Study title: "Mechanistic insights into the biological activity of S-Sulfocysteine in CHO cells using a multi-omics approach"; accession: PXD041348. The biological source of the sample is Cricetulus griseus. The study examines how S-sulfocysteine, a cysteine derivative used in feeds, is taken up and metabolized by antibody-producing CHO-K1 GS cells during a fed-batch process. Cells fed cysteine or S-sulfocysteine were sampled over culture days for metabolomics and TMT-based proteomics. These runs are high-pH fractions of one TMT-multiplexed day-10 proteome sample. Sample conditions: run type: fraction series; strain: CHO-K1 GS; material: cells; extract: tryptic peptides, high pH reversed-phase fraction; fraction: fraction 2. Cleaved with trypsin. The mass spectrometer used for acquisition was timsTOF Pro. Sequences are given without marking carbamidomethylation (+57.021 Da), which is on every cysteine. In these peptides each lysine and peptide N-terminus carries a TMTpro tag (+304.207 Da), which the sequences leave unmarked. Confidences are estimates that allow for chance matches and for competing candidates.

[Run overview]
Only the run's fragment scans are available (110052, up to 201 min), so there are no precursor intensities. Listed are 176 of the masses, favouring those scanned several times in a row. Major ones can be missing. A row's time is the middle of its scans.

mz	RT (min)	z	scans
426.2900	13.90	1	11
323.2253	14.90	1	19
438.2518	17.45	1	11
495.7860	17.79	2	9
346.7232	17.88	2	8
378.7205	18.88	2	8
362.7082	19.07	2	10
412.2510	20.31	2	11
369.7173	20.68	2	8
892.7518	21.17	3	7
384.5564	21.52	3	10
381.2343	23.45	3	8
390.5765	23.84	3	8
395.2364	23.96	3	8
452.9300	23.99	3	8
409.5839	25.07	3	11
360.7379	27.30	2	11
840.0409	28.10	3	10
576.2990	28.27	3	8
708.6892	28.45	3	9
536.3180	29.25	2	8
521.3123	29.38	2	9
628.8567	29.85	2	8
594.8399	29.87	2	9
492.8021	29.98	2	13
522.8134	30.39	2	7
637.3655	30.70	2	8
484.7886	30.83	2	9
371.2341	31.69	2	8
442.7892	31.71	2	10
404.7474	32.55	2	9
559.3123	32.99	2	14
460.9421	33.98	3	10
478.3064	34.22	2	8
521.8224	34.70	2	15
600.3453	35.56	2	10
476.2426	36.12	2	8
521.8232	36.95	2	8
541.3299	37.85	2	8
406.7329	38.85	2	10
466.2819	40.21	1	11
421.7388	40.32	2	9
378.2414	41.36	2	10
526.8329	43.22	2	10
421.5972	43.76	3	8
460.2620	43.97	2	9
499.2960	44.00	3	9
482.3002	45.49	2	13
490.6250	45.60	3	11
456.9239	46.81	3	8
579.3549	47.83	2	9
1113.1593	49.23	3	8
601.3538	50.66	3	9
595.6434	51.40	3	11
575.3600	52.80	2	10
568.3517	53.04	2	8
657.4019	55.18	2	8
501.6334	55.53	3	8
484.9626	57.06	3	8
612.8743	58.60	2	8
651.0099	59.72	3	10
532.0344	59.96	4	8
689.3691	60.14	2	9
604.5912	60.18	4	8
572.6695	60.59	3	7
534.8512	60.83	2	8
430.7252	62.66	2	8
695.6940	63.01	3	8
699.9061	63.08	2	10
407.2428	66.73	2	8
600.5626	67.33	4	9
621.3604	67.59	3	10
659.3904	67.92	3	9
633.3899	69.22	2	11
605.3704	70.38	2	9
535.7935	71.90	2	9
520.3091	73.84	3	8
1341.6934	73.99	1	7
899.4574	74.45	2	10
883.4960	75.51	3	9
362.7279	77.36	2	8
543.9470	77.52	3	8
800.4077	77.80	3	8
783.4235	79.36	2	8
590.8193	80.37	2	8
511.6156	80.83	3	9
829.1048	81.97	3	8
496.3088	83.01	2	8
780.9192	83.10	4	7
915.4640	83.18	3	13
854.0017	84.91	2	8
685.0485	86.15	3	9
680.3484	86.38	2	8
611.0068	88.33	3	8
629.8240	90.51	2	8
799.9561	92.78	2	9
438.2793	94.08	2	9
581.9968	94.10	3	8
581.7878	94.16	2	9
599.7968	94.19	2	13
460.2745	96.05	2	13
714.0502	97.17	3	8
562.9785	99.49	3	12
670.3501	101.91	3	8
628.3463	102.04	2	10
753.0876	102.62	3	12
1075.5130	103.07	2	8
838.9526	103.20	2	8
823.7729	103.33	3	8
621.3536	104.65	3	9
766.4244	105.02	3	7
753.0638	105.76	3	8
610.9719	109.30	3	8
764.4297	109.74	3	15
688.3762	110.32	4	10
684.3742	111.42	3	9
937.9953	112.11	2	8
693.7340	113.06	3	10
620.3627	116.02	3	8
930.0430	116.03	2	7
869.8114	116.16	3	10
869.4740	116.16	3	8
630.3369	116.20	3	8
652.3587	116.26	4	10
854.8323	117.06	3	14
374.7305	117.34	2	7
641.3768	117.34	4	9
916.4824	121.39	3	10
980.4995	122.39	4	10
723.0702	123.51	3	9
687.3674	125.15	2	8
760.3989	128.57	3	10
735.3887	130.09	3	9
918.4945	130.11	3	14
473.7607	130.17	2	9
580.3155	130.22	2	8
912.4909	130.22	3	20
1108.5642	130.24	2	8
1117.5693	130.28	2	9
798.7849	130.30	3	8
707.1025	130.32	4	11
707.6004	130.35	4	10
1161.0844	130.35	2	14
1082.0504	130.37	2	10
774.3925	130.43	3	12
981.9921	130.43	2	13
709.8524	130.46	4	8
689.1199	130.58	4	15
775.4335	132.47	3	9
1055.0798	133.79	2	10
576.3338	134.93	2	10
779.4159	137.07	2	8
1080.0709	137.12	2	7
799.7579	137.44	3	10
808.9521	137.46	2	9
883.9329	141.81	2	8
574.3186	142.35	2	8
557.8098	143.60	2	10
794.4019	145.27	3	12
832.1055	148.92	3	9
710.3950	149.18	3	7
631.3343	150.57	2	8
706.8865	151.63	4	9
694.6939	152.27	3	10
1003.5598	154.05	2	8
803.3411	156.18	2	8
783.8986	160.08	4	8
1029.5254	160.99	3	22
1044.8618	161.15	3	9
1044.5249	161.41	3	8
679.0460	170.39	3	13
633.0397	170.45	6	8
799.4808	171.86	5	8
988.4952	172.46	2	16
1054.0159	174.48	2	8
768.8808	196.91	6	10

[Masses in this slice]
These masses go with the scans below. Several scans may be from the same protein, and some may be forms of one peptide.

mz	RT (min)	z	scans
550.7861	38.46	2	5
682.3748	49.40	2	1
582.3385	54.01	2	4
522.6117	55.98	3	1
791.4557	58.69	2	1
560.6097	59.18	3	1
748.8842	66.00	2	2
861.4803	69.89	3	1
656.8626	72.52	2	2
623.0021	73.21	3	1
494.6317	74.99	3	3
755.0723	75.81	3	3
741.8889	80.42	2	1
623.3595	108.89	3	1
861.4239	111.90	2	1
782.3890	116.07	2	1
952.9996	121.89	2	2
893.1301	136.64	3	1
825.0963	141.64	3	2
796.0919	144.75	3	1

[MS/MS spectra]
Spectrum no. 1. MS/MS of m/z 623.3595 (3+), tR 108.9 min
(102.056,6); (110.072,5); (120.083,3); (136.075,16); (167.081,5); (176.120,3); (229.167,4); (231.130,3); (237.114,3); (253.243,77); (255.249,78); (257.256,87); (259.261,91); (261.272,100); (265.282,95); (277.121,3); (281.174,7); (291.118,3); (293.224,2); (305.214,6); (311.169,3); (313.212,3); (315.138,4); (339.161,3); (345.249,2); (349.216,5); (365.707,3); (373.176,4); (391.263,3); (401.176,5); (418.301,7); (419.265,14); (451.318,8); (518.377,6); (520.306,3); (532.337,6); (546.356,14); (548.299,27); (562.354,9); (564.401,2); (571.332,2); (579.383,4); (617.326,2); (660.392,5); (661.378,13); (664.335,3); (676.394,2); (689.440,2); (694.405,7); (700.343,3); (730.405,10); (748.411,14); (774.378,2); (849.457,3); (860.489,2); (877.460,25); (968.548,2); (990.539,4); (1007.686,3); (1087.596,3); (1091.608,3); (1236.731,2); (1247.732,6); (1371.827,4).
Assignments: 451.318 [y1]; 579.383 [y2]; 694.405 [y3]; 419.265 [b1]; 548.299 [b2]; 661.378 [b3]; 748.411 [b4]; 877.460 [b5]; 990.539 [b6]; 562.354 [y2-NH3]; 676.394 [y3-H2O]; 730.405 [b4-H2O]; 391.263 [a1]; 520.306 [a2]; 849.457 [a5]; 102.056 [E immonium]; 305.214 [tag ion]
Possible identities:
1. NEISEIALDQK [near certain, 99%]

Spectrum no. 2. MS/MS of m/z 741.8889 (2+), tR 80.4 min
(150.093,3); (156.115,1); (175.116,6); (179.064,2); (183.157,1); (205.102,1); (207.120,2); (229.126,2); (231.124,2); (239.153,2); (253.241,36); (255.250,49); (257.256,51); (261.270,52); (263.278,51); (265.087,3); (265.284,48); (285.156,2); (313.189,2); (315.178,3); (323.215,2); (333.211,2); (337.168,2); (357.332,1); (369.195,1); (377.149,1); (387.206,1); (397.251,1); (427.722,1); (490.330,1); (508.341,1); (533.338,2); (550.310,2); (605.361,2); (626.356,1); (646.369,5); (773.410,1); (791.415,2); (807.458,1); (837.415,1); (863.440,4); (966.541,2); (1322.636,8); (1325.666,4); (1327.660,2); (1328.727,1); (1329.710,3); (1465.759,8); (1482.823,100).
Assignments: 175.116 [y1]; 646.369 [y5]; 837.415 [b5]; 315.178 [y5-NH3^2]
Possible identities:
1. QTMGDCVVLR [toss-up, 60%]
2. something else [toss-up, 40%]

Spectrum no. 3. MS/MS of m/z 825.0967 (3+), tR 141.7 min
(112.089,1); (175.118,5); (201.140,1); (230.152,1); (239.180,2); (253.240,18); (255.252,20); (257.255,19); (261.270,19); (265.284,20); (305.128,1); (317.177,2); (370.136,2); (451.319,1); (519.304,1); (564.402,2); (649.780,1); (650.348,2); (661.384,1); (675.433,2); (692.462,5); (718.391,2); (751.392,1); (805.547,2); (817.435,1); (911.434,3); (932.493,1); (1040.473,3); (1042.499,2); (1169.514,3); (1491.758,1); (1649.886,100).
Assignments: 451.319 [y1]; 564.402 [y2]; 692.462 [y3]; 805.547 [y4]; 519.304 [b2]; 650.348 [b3]; 751.392 [b4]; 911.434 [b5]; 1040.473 [b6]; 1169.514 [b7]; 675.433 [y3-NH3]
Possible identities:
1. VDMTCEEEEQLLQLK [very likely, 90%]

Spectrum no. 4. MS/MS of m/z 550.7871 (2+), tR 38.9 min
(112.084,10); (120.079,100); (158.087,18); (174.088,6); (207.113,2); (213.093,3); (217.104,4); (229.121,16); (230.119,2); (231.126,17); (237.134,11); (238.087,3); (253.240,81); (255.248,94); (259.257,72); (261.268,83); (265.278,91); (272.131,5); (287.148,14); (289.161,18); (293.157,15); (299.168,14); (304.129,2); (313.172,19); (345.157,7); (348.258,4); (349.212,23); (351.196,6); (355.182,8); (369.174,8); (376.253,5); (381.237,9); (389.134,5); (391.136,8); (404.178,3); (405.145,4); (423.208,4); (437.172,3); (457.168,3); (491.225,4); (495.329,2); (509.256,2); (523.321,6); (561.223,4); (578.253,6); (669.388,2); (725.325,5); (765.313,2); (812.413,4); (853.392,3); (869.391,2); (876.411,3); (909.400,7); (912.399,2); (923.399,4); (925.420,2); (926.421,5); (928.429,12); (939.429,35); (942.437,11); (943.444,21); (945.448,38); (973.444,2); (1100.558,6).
Assignments: 289.161 [y2]; 491.225 [y4]; 578.253 [y5]; 725.325 [y6]; 376.253 [b1]; 523.321 [b2]; 812.413 [b5]; 272.131 [y2-NH3]; 561.223 [y5-NH3]; 348.258 [a1]; 495.329 [a2]; 120.079 [F immonium]
Possible identities:
1. AFSSDNR [toss-up, 50%]
2. something else [toss-up, 50%]

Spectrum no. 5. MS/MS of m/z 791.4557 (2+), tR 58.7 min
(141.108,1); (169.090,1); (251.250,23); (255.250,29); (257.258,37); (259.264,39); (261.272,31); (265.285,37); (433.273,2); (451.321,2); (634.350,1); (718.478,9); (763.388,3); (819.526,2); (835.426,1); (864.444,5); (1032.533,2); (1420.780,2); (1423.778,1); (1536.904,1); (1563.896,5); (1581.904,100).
Assignments: 451.321 [y1]; 718.478 [y4]; 819.526 [y5]; 433.273 [b1]; 634.350 [b3]; 763.388 [b4]; 864.444 [b5]; 1032.533 [b7]; 1581.904 [precursor]
Possible identities:
1. QNSETPAVK [very likely, 90%]

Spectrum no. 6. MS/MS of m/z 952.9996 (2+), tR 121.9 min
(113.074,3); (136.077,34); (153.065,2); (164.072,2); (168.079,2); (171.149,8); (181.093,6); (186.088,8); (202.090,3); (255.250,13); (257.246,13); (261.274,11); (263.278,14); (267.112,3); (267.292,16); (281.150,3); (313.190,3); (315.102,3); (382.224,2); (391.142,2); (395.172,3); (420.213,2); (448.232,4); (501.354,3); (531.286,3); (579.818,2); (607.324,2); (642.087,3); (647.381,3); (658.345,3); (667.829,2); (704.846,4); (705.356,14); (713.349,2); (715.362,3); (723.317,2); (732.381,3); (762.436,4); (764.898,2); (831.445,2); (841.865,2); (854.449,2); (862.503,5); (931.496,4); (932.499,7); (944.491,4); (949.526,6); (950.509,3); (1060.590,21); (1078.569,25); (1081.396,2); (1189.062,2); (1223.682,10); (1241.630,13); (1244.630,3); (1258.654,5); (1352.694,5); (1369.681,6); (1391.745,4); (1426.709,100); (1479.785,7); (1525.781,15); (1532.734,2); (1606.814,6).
Assignments: 281.150 [y2]; 762.436 [b4]; 950.509 [b6]; 1078.569 [b7]; 1241.630 [b8]; 1369.681 [b9]; 1426.709 [b10]; 1525.781 [b11]; 164.072 [y1-H2O]; 932.499 [b6-H2O]; 944.491 [precursor-NH3^2]; 186.088 [int(QG)]; 136.077 [Y immonium]
Possible identities:
1. ITENTSQYQGVVVY [near certain, 99%]

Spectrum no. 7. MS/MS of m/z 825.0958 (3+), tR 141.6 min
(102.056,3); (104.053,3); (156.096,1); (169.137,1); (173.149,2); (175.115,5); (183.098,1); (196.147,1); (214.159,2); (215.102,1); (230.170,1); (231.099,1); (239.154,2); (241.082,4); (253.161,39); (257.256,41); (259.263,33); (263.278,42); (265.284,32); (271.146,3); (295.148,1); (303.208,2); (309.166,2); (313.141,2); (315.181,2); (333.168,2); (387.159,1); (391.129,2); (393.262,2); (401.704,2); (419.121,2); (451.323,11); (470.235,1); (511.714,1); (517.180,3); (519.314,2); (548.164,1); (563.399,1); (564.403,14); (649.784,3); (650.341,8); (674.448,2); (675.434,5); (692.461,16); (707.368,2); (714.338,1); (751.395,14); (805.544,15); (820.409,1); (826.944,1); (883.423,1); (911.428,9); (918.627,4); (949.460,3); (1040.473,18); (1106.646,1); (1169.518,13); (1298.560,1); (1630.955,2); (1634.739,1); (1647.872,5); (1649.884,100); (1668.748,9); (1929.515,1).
The same precursor as scan 3 and at about the same time. The peaks in common include scan 3's b4, b5, b6, b7, y1, y2, y3 and y4.
Assignments: 451.323 [y1]; 564.403 [y2]; 692.461 [y3]; 805.544 [y4]; 918.627 [y5]; 519.314 [b2]; 650.341 [b3]; 751.395 [b4]; 911.428 [b5]; 1040.473 [b6]; 1169.518 [b7]; 1298.560 [b8]; 1668.748 [b11]; 674.448 [y3-H2O]; 675.434 [y3-NH3]; 391.129 [int(TCE)]; 419.121 [int(CEE)]; 517.180 [int(EEEE)]; 548.164 [int(CEEE)]; 102.056 [E immonium]; 104.053 [M immonium]
Possible identities:
1. VDMTCEEEEQLLQLK [near certain, 99%]

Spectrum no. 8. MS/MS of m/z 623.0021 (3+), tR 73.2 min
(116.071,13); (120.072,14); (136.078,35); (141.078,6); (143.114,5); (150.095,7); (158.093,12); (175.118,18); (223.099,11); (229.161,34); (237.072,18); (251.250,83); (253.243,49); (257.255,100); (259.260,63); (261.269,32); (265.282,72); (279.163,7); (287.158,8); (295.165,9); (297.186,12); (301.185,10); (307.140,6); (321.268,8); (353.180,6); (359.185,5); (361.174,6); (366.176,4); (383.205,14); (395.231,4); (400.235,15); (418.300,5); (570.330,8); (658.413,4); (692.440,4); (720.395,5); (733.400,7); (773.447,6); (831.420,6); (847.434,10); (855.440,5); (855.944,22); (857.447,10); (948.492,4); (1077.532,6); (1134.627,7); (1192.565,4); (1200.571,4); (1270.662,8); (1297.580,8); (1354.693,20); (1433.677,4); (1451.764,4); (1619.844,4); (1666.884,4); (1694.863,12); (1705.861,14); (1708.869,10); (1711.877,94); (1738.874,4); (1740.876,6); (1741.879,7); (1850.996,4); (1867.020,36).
Assignments: 175.118 [y1]; 400.235 [y3]; 570.330 [y5]; 733.400 [y6]; 847.434 [y7]; 948.492 [y8]; 1077.532 [y9]; 1192.565 [y10]; 418.300 [b1]; 1134.627 [b7]; 1354.693 [b9]; 158.093 [y1-NH3]; 383.205 [y3-NH3]; 658.413 [b3-NH3]; 773.447 [b4-NH3]; 136.078 [Y immonium]
Possible identities:
1. LTRDETNYGIPQR [near certain, 99%]

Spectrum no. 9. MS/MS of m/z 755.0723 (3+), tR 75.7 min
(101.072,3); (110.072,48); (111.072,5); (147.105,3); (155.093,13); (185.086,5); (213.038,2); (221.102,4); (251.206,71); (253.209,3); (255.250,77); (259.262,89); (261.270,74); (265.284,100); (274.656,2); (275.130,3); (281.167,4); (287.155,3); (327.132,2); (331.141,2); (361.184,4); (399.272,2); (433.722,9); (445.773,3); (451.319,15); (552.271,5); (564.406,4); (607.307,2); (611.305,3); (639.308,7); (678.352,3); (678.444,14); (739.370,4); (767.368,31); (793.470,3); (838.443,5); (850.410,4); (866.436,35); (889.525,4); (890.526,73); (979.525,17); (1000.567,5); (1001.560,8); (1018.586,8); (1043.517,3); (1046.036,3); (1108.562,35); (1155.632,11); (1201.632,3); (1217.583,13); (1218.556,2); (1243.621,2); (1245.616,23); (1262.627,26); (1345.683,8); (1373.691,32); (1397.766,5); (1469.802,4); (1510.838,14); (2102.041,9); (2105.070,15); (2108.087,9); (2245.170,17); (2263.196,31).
Assignments: 451.319 [y1]; 564.406 [y2]; 678.444 [y3]; 793.470 [y4]; 890.526 [y5]; 445.773 [y5^2]; 1018.586 [y6]; 1155.632 [y7]; 1397.766 [y9]; 552.271 [b2]; 639.308 [b3]; 767.368 [b4]; 866.436 [b5]; 979.525 [b6]; 1108.562 [b7]; 1245.616 [b8]; 1373.691 [b9]; 850.410 [b12^2]; 1000.567 [y6-H2O]; 1001.560 [y6-NH3]; 678.352 [b9-H2O^2]; 611.305 [a3]; 739.370 [a4]; 838.443 [a5]; 1345.683 [a9]; 2263.196 [precursor]; 327.132 [int(PDN)]; 101.072 [Q immonium]; 110.072 [H immonium]
Possible identities:
1. SCSQVLEHQPDNIK [near certain, 99%]

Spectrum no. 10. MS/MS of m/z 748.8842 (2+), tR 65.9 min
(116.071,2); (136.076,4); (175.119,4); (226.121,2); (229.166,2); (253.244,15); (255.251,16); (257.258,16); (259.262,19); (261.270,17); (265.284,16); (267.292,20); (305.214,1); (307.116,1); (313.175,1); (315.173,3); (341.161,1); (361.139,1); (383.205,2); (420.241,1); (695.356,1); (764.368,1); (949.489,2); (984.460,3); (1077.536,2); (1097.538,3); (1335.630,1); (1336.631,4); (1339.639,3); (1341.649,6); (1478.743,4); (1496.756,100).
Relative to scan 8, the neutral mass is about 370.23 Da lighter. The peaks in common include scan 8's y1 and y9. Moved by the same mass: scan 8's b9 to 984.460 (b6 here).
Assignments: 175.119 [y1]; 1077.536 [y9]; 420.241 [b1]; 764.368 [b4]; 984.460 [b6]; 1097.538 [b7]; 383.205 [y3-NH3]; 136.076 [Y immonium]; 305.214 [tag ion]
Possible identities:
1. DETNYGIPQR [very likely, 90%]

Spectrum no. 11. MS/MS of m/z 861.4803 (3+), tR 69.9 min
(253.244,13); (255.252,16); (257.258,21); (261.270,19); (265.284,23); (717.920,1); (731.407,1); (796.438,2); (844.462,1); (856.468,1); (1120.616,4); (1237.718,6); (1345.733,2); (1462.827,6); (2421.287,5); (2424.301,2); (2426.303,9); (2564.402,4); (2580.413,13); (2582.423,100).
Assignments: 796.438 [y4]; 1120.616 [y7]; 1345.733 [y10]; 1237.718 [b5]; 1462.827 [b8]; 844.462 [b10^2]; 2582.423 [precursor]
Possible identities:
1. ENQEKPGAPQVSEEK [very likely, 90%]

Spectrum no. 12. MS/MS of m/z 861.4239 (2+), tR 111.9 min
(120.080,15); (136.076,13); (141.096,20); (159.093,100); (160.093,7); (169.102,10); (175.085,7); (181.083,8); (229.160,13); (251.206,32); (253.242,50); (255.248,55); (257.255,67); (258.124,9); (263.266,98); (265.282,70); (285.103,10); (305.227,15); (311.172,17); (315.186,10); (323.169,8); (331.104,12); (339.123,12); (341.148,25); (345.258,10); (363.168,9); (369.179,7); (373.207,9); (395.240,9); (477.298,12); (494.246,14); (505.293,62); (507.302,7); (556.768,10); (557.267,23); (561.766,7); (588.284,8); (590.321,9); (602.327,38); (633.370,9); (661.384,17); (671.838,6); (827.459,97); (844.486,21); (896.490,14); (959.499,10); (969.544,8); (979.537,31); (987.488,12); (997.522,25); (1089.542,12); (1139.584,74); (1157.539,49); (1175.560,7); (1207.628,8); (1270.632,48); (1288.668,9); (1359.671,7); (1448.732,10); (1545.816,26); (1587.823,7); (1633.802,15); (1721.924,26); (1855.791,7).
Assignments: 363.168 [y3]; 505.293 [b2]; 827.459 [b5]; 987.488 [b6]; 1175.560 [b8]; 1288.668 [b9]; 1359.671 [b10]; 1157.539 [b8-H2O]; 1270.632 [b9-H2O]; 477.298 [a2]; 959.499 [a6]; 323.169 [int(PPQ)]; 373.207 [int(TSLA)]; 159.093 [W immonium]
Possible identities:
1. AEPPQCTSLAWSA [near certain, 99%]

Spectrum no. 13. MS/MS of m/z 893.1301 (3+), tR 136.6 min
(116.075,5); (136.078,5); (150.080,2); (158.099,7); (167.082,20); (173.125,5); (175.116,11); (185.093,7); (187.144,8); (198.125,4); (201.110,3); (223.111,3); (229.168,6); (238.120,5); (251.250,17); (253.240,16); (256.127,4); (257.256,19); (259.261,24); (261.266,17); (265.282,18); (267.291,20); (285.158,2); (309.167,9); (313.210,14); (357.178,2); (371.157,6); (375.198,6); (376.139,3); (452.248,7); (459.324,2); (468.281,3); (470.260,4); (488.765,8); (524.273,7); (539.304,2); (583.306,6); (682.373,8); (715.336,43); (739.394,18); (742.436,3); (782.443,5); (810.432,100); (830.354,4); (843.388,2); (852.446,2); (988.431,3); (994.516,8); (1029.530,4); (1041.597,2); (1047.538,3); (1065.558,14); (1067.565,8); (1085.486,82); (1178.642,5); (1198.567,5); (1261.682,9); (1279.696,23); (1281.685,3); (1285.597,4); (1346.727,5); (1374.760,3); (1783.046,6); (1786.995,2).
Assignments: 175.116 [y1]; 375.198 [y3]; 715.336 [y6]; 830.354 [y7]; 988.431 [y9]; 1085.486 [y10]; 1198.567 [y11]; 1285.597 [y12]; 468.281 [b1]; 583.306 [b2]; 682.373 [b3]; 739.394 [b4]; 810.432 [b5]; 994.516 [b7]; 1065.558 [b8]; 1178.642 [b9]; 1279.696 [b10]; 1047.538 [b8-H2O]; 1261.682 [b10-H2O]; 1374.760 [b11-H2O]; 167.082 [int(PS-H2O)]; 185.093 [int(PS)]; 238.120 [int(APS-H2O)]; 256.127 [int(APS)]; 371.157 [int(PGTD)]; 470.260 [int(PSAIT)]; 136.078 [Y immonium]
Possible identities:
1. YDVGAPSAITISLPGTDPQDAER [near certain, 99%]

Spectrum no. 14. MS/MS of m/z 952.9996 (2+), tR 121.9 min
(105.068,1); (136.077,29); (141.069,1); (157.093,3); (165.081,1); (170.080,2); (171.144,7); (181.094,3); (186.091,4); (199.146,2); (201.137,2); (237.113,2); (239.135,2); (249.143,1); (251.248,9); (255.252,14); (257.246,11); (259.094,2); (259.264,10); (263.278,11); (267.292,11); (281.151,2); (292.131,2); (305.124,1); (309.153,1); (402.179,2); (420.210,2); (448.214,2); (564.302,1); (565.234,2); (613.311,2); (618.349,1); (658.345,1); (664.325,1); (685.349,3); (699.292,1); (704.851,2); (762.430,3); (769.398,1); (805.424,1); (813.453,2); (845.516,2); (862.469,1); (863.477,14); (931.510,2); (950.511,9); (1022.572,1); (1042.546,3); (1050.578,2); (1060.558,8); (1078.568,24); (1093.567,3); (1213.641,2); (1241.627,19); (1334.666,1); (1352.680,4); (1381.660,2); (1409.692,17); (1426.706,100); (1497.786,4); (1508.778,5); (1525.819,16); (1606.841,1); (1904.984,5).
The same precursor as scan 6 and at about the same time. Recurring here: scan 6's b4, b6, b7, b8, b10 and y2.
Assignments: 281.151 [y2]; 762.430 [b4]; 863.477 [b5]; 950.511 [b6]; 1078.568 [b7]; 1241.627 [b8]; 1426.706 [b10]; 1060.558 [b7-H2O]; 1409.692 [b10-NH3]; 1606.841 [b12-H2O]; 1050.578 [a7]; 1213.641 [a8]; 1904.984 [precursor]; 292.131 [int(QY)]; 136.077 [Y immonium]
Possible identities:
1. ITENTSQYQGVVVY [near certain, 99%]

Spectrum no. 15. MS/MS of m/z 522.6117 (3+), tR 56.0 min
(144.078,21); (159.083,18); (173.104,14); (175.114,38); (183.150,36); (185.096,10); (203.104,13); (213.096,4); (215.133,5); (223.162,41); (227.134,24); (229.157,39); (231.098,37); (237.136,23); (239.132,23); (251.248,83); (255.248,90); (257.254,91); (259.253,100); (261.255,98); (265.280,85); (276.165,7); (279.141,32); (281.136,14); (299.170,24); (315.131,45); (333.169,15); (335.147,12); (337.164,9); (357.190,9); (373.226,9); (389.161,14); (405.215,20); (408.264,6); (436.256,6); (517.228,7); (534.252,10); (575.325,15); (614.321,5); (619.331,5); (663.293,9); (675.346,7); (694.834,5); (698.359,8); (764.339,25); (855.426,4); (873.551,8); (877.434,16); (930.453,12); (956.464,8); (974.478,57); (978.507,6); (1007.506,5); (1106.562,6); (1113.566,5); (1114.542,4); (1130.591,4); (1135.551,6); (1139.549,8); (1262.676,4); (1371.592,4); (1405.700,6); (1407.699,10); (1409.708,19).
Assignments: 276.165 [y2]; 405.215 [y3]; 534.252 [y4]; 663.293 [y5]; 764.339 [y6]; 877.434 [y7]; 974.478 [y8]; 1130.591 [y9]; 436.256 [b1]; 517.228 [y4-NH3]; 956.464 [y8-H2O]; 1113.566 [y9-NH3]; 575.325 [b2-NH3]; 408.264 [a1]
Possible identities:
1. MRPLTEEETR [very likely, 90%]

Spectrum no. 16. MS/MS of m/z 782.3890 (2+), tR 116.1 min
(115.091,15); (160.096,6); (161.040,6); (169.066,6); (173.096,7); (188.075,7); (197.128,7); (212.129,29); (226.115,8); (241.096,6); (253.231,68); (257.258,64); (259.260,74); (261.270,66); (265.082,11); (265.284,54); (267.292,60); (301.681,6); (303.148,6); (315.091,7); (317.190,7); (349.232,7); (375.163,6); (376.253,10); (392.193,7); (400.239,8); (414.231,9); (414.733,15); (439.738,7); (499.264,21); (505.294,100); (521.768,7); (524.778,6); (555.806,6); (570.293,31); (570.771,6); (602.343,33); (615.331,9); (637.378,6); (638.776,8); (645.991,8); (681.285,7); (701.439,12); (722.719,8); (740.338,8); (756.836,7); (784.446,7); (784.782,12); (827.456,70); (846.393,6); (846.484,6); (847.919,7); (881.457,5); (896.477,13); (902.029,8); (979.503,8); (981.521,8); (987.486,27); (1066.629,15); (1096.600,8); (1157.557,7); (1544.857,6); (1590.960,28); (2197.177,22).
Compared with scan 12, this peptide measures about 158.07 Da lighter. Recurring here: scan 12's b2, b5 and b6.
Assignments: 376.253 [b1]; 505.294 [b2]; 602.343 [b3]; 827.456 [b5]; 987.486 [b6]; 1157.557 [b8-H2O]
Possible identities:
1. AEPPQCTSLAW [near certain, 98%]

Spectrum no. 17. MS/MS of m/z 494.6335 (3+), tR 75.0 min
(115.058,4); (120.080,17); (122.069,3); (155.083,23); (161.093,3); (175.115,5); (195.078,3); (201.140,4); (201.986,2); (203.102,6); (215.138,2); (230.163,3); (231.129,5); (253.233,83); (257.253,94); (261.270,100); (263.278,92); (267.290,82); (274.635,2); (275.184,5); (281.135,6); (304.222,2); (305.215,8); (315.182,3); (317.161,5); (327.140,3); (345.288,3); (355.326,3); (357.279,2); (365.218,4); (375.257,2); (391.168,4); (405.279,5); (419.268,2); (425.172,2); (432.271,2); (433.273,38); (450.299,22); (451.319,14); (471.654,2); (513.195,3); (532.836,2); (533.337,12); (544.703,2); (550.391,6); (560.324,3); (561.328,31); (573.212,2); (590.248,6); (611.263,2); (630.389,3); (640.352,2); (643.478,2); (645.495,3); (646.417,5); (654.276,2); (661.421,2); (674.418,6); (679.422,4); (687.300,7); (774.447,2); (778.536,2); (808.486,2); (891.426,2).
Assignments: 451.319 [y1]; 550.391 [y2]; 679.422 [y3]; 808.486 [y4]; 433.273 [b1]; 561.328 [b2]; 674.418 [b3]; 661.421 [y3-H2O]; 405.279 [a1]; 533.337 [a2]; 646.417 [a3]; 305.215 [tag ion]
Possible identities:
1. QQLEEVK [near certain, 99%]

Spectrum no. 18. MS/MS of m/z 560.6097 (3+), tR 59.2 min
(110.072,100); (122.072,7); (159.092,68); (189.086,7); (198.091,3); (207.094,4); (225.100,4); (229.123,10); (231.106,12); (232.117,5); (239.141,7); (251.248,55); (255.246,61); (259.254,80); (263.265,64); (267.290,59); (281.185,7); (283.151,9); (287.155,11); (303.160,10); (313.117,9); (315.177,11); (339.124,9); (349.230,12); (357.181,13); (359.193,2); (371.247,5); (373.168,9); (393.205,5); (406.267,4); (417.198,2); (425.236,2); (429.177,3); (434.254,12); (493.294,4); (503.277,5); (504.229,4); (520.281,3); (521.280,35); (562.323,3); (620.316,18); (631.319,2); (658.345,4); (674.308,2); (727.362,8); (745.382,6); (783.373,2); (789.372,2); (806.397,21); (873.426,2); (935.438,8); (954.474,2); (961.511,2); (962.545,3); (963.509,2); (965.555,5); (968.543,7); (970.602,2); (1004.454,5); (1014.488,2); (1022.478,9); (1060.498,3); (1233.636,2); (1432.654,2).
Assignments: 620.316 [y5]; 806.397 [y6]; 935.438 [y7]; 1022.478 [y8]; 434.254 [b1]; 521.280 [b2]; 658.345 [b3]; 745.382 [b4]; 1060.498 [b6]; 417.198 [y3-NH3]; 504.229 [y4-NH3]; 789.372 [y6-NH3]; 1004.454 [y8-H2O]; 503.277 [b2-H2O]; 727.362 [b4-H2O]; 406.267 [a1]; 493.294 [a2]; 110.072 [H immonium]; 159.092 [W immonium]
Possible identities:
1. ESHSEWVSCVR [near certain, 99%]

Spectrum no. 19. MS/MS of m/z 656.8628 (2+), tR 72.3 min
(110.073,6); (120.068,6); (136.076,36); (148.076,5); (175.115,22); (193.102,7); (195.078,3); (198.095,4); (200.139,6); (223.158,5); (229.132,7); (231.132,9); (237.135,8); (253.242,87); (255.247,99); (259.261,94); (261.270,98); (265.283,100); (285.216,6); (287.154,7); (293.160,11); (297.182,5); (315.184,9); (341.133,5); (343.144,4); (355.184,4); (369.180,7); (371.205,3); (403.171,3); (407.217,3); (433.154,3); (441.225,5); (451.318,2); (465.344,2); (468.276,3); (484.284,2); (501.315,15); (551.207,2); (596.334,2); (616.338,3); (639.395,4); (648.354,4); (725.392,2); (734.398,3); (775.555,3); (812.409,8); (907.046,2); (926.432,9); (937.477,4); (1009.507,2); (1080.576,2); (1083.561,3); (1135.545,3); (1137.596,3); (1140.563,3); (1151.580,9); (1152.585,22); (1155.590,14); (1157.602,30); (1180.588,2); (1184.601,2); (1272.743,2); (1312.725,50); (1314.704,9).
Assignments: 501.315 [y4]; 616.338 [y5]; 937.477 [y8]; 596.334 [b3]; 812.409 [b5]; 484.284 [y4-NH3]; 648.354 [precursor-NH3^2]; 136.076 [Y immonium]
Possible identities:
1. AGYTDNLVR [toss-up, 60%]
2. something else [toss-up, 40%]

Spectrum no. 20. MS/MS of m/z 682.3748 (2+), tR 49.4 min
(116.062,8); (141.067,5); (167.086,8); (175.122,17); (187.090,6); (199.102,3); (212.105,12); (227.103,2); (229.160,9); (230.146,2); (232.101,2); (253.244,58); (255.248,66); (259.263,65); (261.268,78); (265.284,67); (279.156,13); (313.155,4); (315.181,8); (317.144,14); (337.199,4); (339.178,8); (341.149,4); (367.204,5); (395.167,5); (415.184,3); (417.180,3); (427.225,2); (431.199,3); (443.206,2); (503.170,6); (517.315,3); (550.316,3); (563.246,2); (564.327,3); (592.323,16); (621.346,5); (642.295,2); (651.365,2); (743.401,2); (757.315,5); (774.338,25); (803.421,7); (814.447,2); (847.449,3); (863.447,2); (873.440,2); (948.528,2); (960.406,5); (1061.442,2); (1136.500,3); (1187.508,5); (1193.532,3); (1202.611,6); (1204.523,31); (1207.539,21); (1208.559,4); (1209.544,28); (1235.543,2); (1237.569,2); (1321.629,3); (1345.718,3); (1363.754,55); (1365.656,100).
Assignments: 175.122 [y1]; 517.315 [y4]; 743.401 [y6]; 814.447 [y7]; 550.316 [b3]; 621.346 [b4]; 847.449 [b6]; 1363.754 [precursor]
Possible identities:
1. SSAAPETLQR [very likely, 90%]

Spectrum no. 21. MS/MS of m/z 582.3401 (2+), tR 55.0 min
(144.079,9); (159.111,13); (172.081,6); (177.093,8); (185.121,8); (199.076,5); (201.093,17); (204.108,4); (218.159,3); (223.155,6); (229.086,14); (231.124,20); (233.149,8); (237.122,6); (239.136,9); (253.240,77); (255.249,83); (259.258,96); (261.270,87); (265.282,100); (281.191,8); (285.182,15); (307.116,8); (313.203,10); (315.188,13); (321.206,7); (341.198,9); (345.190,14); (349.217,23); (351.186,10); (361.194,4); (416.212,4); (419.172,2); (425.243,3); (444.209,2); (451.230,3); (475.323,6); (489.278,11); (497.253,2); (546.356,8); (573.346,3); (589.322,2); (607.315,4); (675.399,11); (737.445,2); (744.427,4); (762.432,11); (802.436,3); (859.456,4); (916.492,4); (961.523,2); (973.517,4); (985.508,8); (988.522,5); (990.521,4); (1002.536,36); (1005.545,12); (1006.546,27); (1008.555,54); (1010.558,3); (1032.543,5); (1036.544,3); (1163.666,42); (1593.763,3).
Assignments: 489.278 [y4]; 802.436 [y7]; 475.323 [b2]; 546.356 [b3]; 675.399 [b4]; 762.432 [b5]; 744.427 [b5-H2O]; 1163.666 [precursor]
Possible identities:
1. GLAESVQR [very likely, 90%]

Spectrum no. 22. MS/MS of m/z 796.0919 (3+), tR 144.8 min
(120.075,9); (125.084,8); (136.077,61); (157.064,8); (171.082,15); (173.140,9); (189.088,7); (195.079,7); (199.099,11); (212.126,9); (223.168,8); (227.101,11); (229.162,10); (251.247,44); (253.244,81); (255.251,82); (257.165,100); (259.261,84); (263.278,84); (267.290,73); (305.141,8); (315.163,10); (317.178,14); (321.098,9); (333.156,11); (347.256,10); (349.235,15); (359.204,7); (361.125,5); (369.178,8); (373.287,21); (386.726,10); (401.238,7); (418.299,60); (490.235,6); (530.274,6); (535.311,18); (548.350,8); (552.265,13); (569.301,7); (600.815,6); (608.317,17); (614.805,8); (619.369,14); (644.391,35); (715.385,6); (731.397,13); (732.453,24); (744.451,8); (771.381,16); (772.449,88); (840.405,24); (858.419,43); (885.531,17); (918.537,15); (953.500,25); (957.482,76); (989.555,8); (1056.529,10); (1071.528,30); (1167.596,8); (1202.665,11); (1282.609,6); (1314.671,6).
Assignments: none
Possible identities: no confident match

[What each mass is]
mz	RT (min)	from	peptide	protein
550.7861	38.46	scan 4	AFSSDNR (only a guess)	Rack1, if the peptide is right
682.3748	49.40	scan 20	SSAAPETLQR	Threonine--tRNA ligase, mitochondrial (A0A061IL86)
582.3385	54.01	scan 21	GLAESVQR	Threonine--tRNA ligase, mitochondrial (A0A061IL86)
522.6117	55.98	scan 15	MRPLTEEETR	60S ribosome subunit biogenesis protein NIP7 homolog (A0A8C2LLW7)
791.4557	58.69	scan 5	QNSETPAVK	Gpr108
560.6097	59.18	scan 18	ESHSEWVSCVR	Rack1
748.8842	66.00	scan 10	DETNYGIPQR	Rack1
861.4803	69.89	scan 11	ENQEKPGAPQVSEEK	Gpr108
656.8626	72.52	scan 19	AGYTDNLVR (uncertain)	Rack1, if the peptide is right
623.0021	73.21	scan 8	LTRDETNYGIPQR	Rack1
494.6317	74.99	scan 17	QQLEEVK	Rufy1
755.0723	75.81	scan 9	SCSQVLEHQPDNIK	Fkbp8
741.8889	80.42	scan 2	QTMGDCVVLR (uncertain)	Tmem115, if the peptide is right
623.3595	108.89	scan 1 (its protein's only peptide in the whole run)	NEISEIALDQK	Ift80 (rests on one peptide)
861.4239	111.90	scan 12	AEPPQCTSLAWSA	Rack1
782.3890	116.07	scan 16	AEPPQCTSLAW	Rack1
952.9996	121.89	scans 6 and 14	ITENTSQYQGVVVY	60S ribosome subunit biogenesis protein NIP7 homolog (A0A8C2LLW7)
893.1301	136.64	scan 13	YDVGAPSAITISLPGTDPQDAER	Tmem115
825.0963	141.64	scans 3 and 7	VDMTCEEEEQLLQLK	Fkbp8
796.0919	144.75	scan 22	unassigned	-

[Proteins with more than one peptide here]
- Scans 3, 7 and 9: 2 peptides of peptidylprolyl isomerase (Fkbp8, G3H495). These scans cover residues 250-264 and 287-300 of its 405 residues.
- Scans 5 and 11: 2 peptides of Protein GPR108 (Gpr108, G3HCL7). These scans cover residues 166-189 of its 570 residues.
- Scans 6, 14 and 15: 2 peptides of 60S ribosome subunit biogenesis protein NIP7 homolog (LOC100771208, A0A8C2LLW7). These scans cover residues 1-10 and 121-134 of its 180 residues.
- Scans 8, 10, 12, 16 and 18: 5 peptides of Small ribosomal subunit protein RACK1 (Rack1, A0A8C2MBB0). These scans cover residues 45-57, 145-155 and 281-293 of its 317 residues. Scans 4 and 19 may belong here too.
- Scans 20 and 21: 2 peptides of Threonine--tRNA ligase, mitochondrial (H671_1g2052, A0A061IL86). These scans cover residues 271-280 and 728-735 of its 751 residues.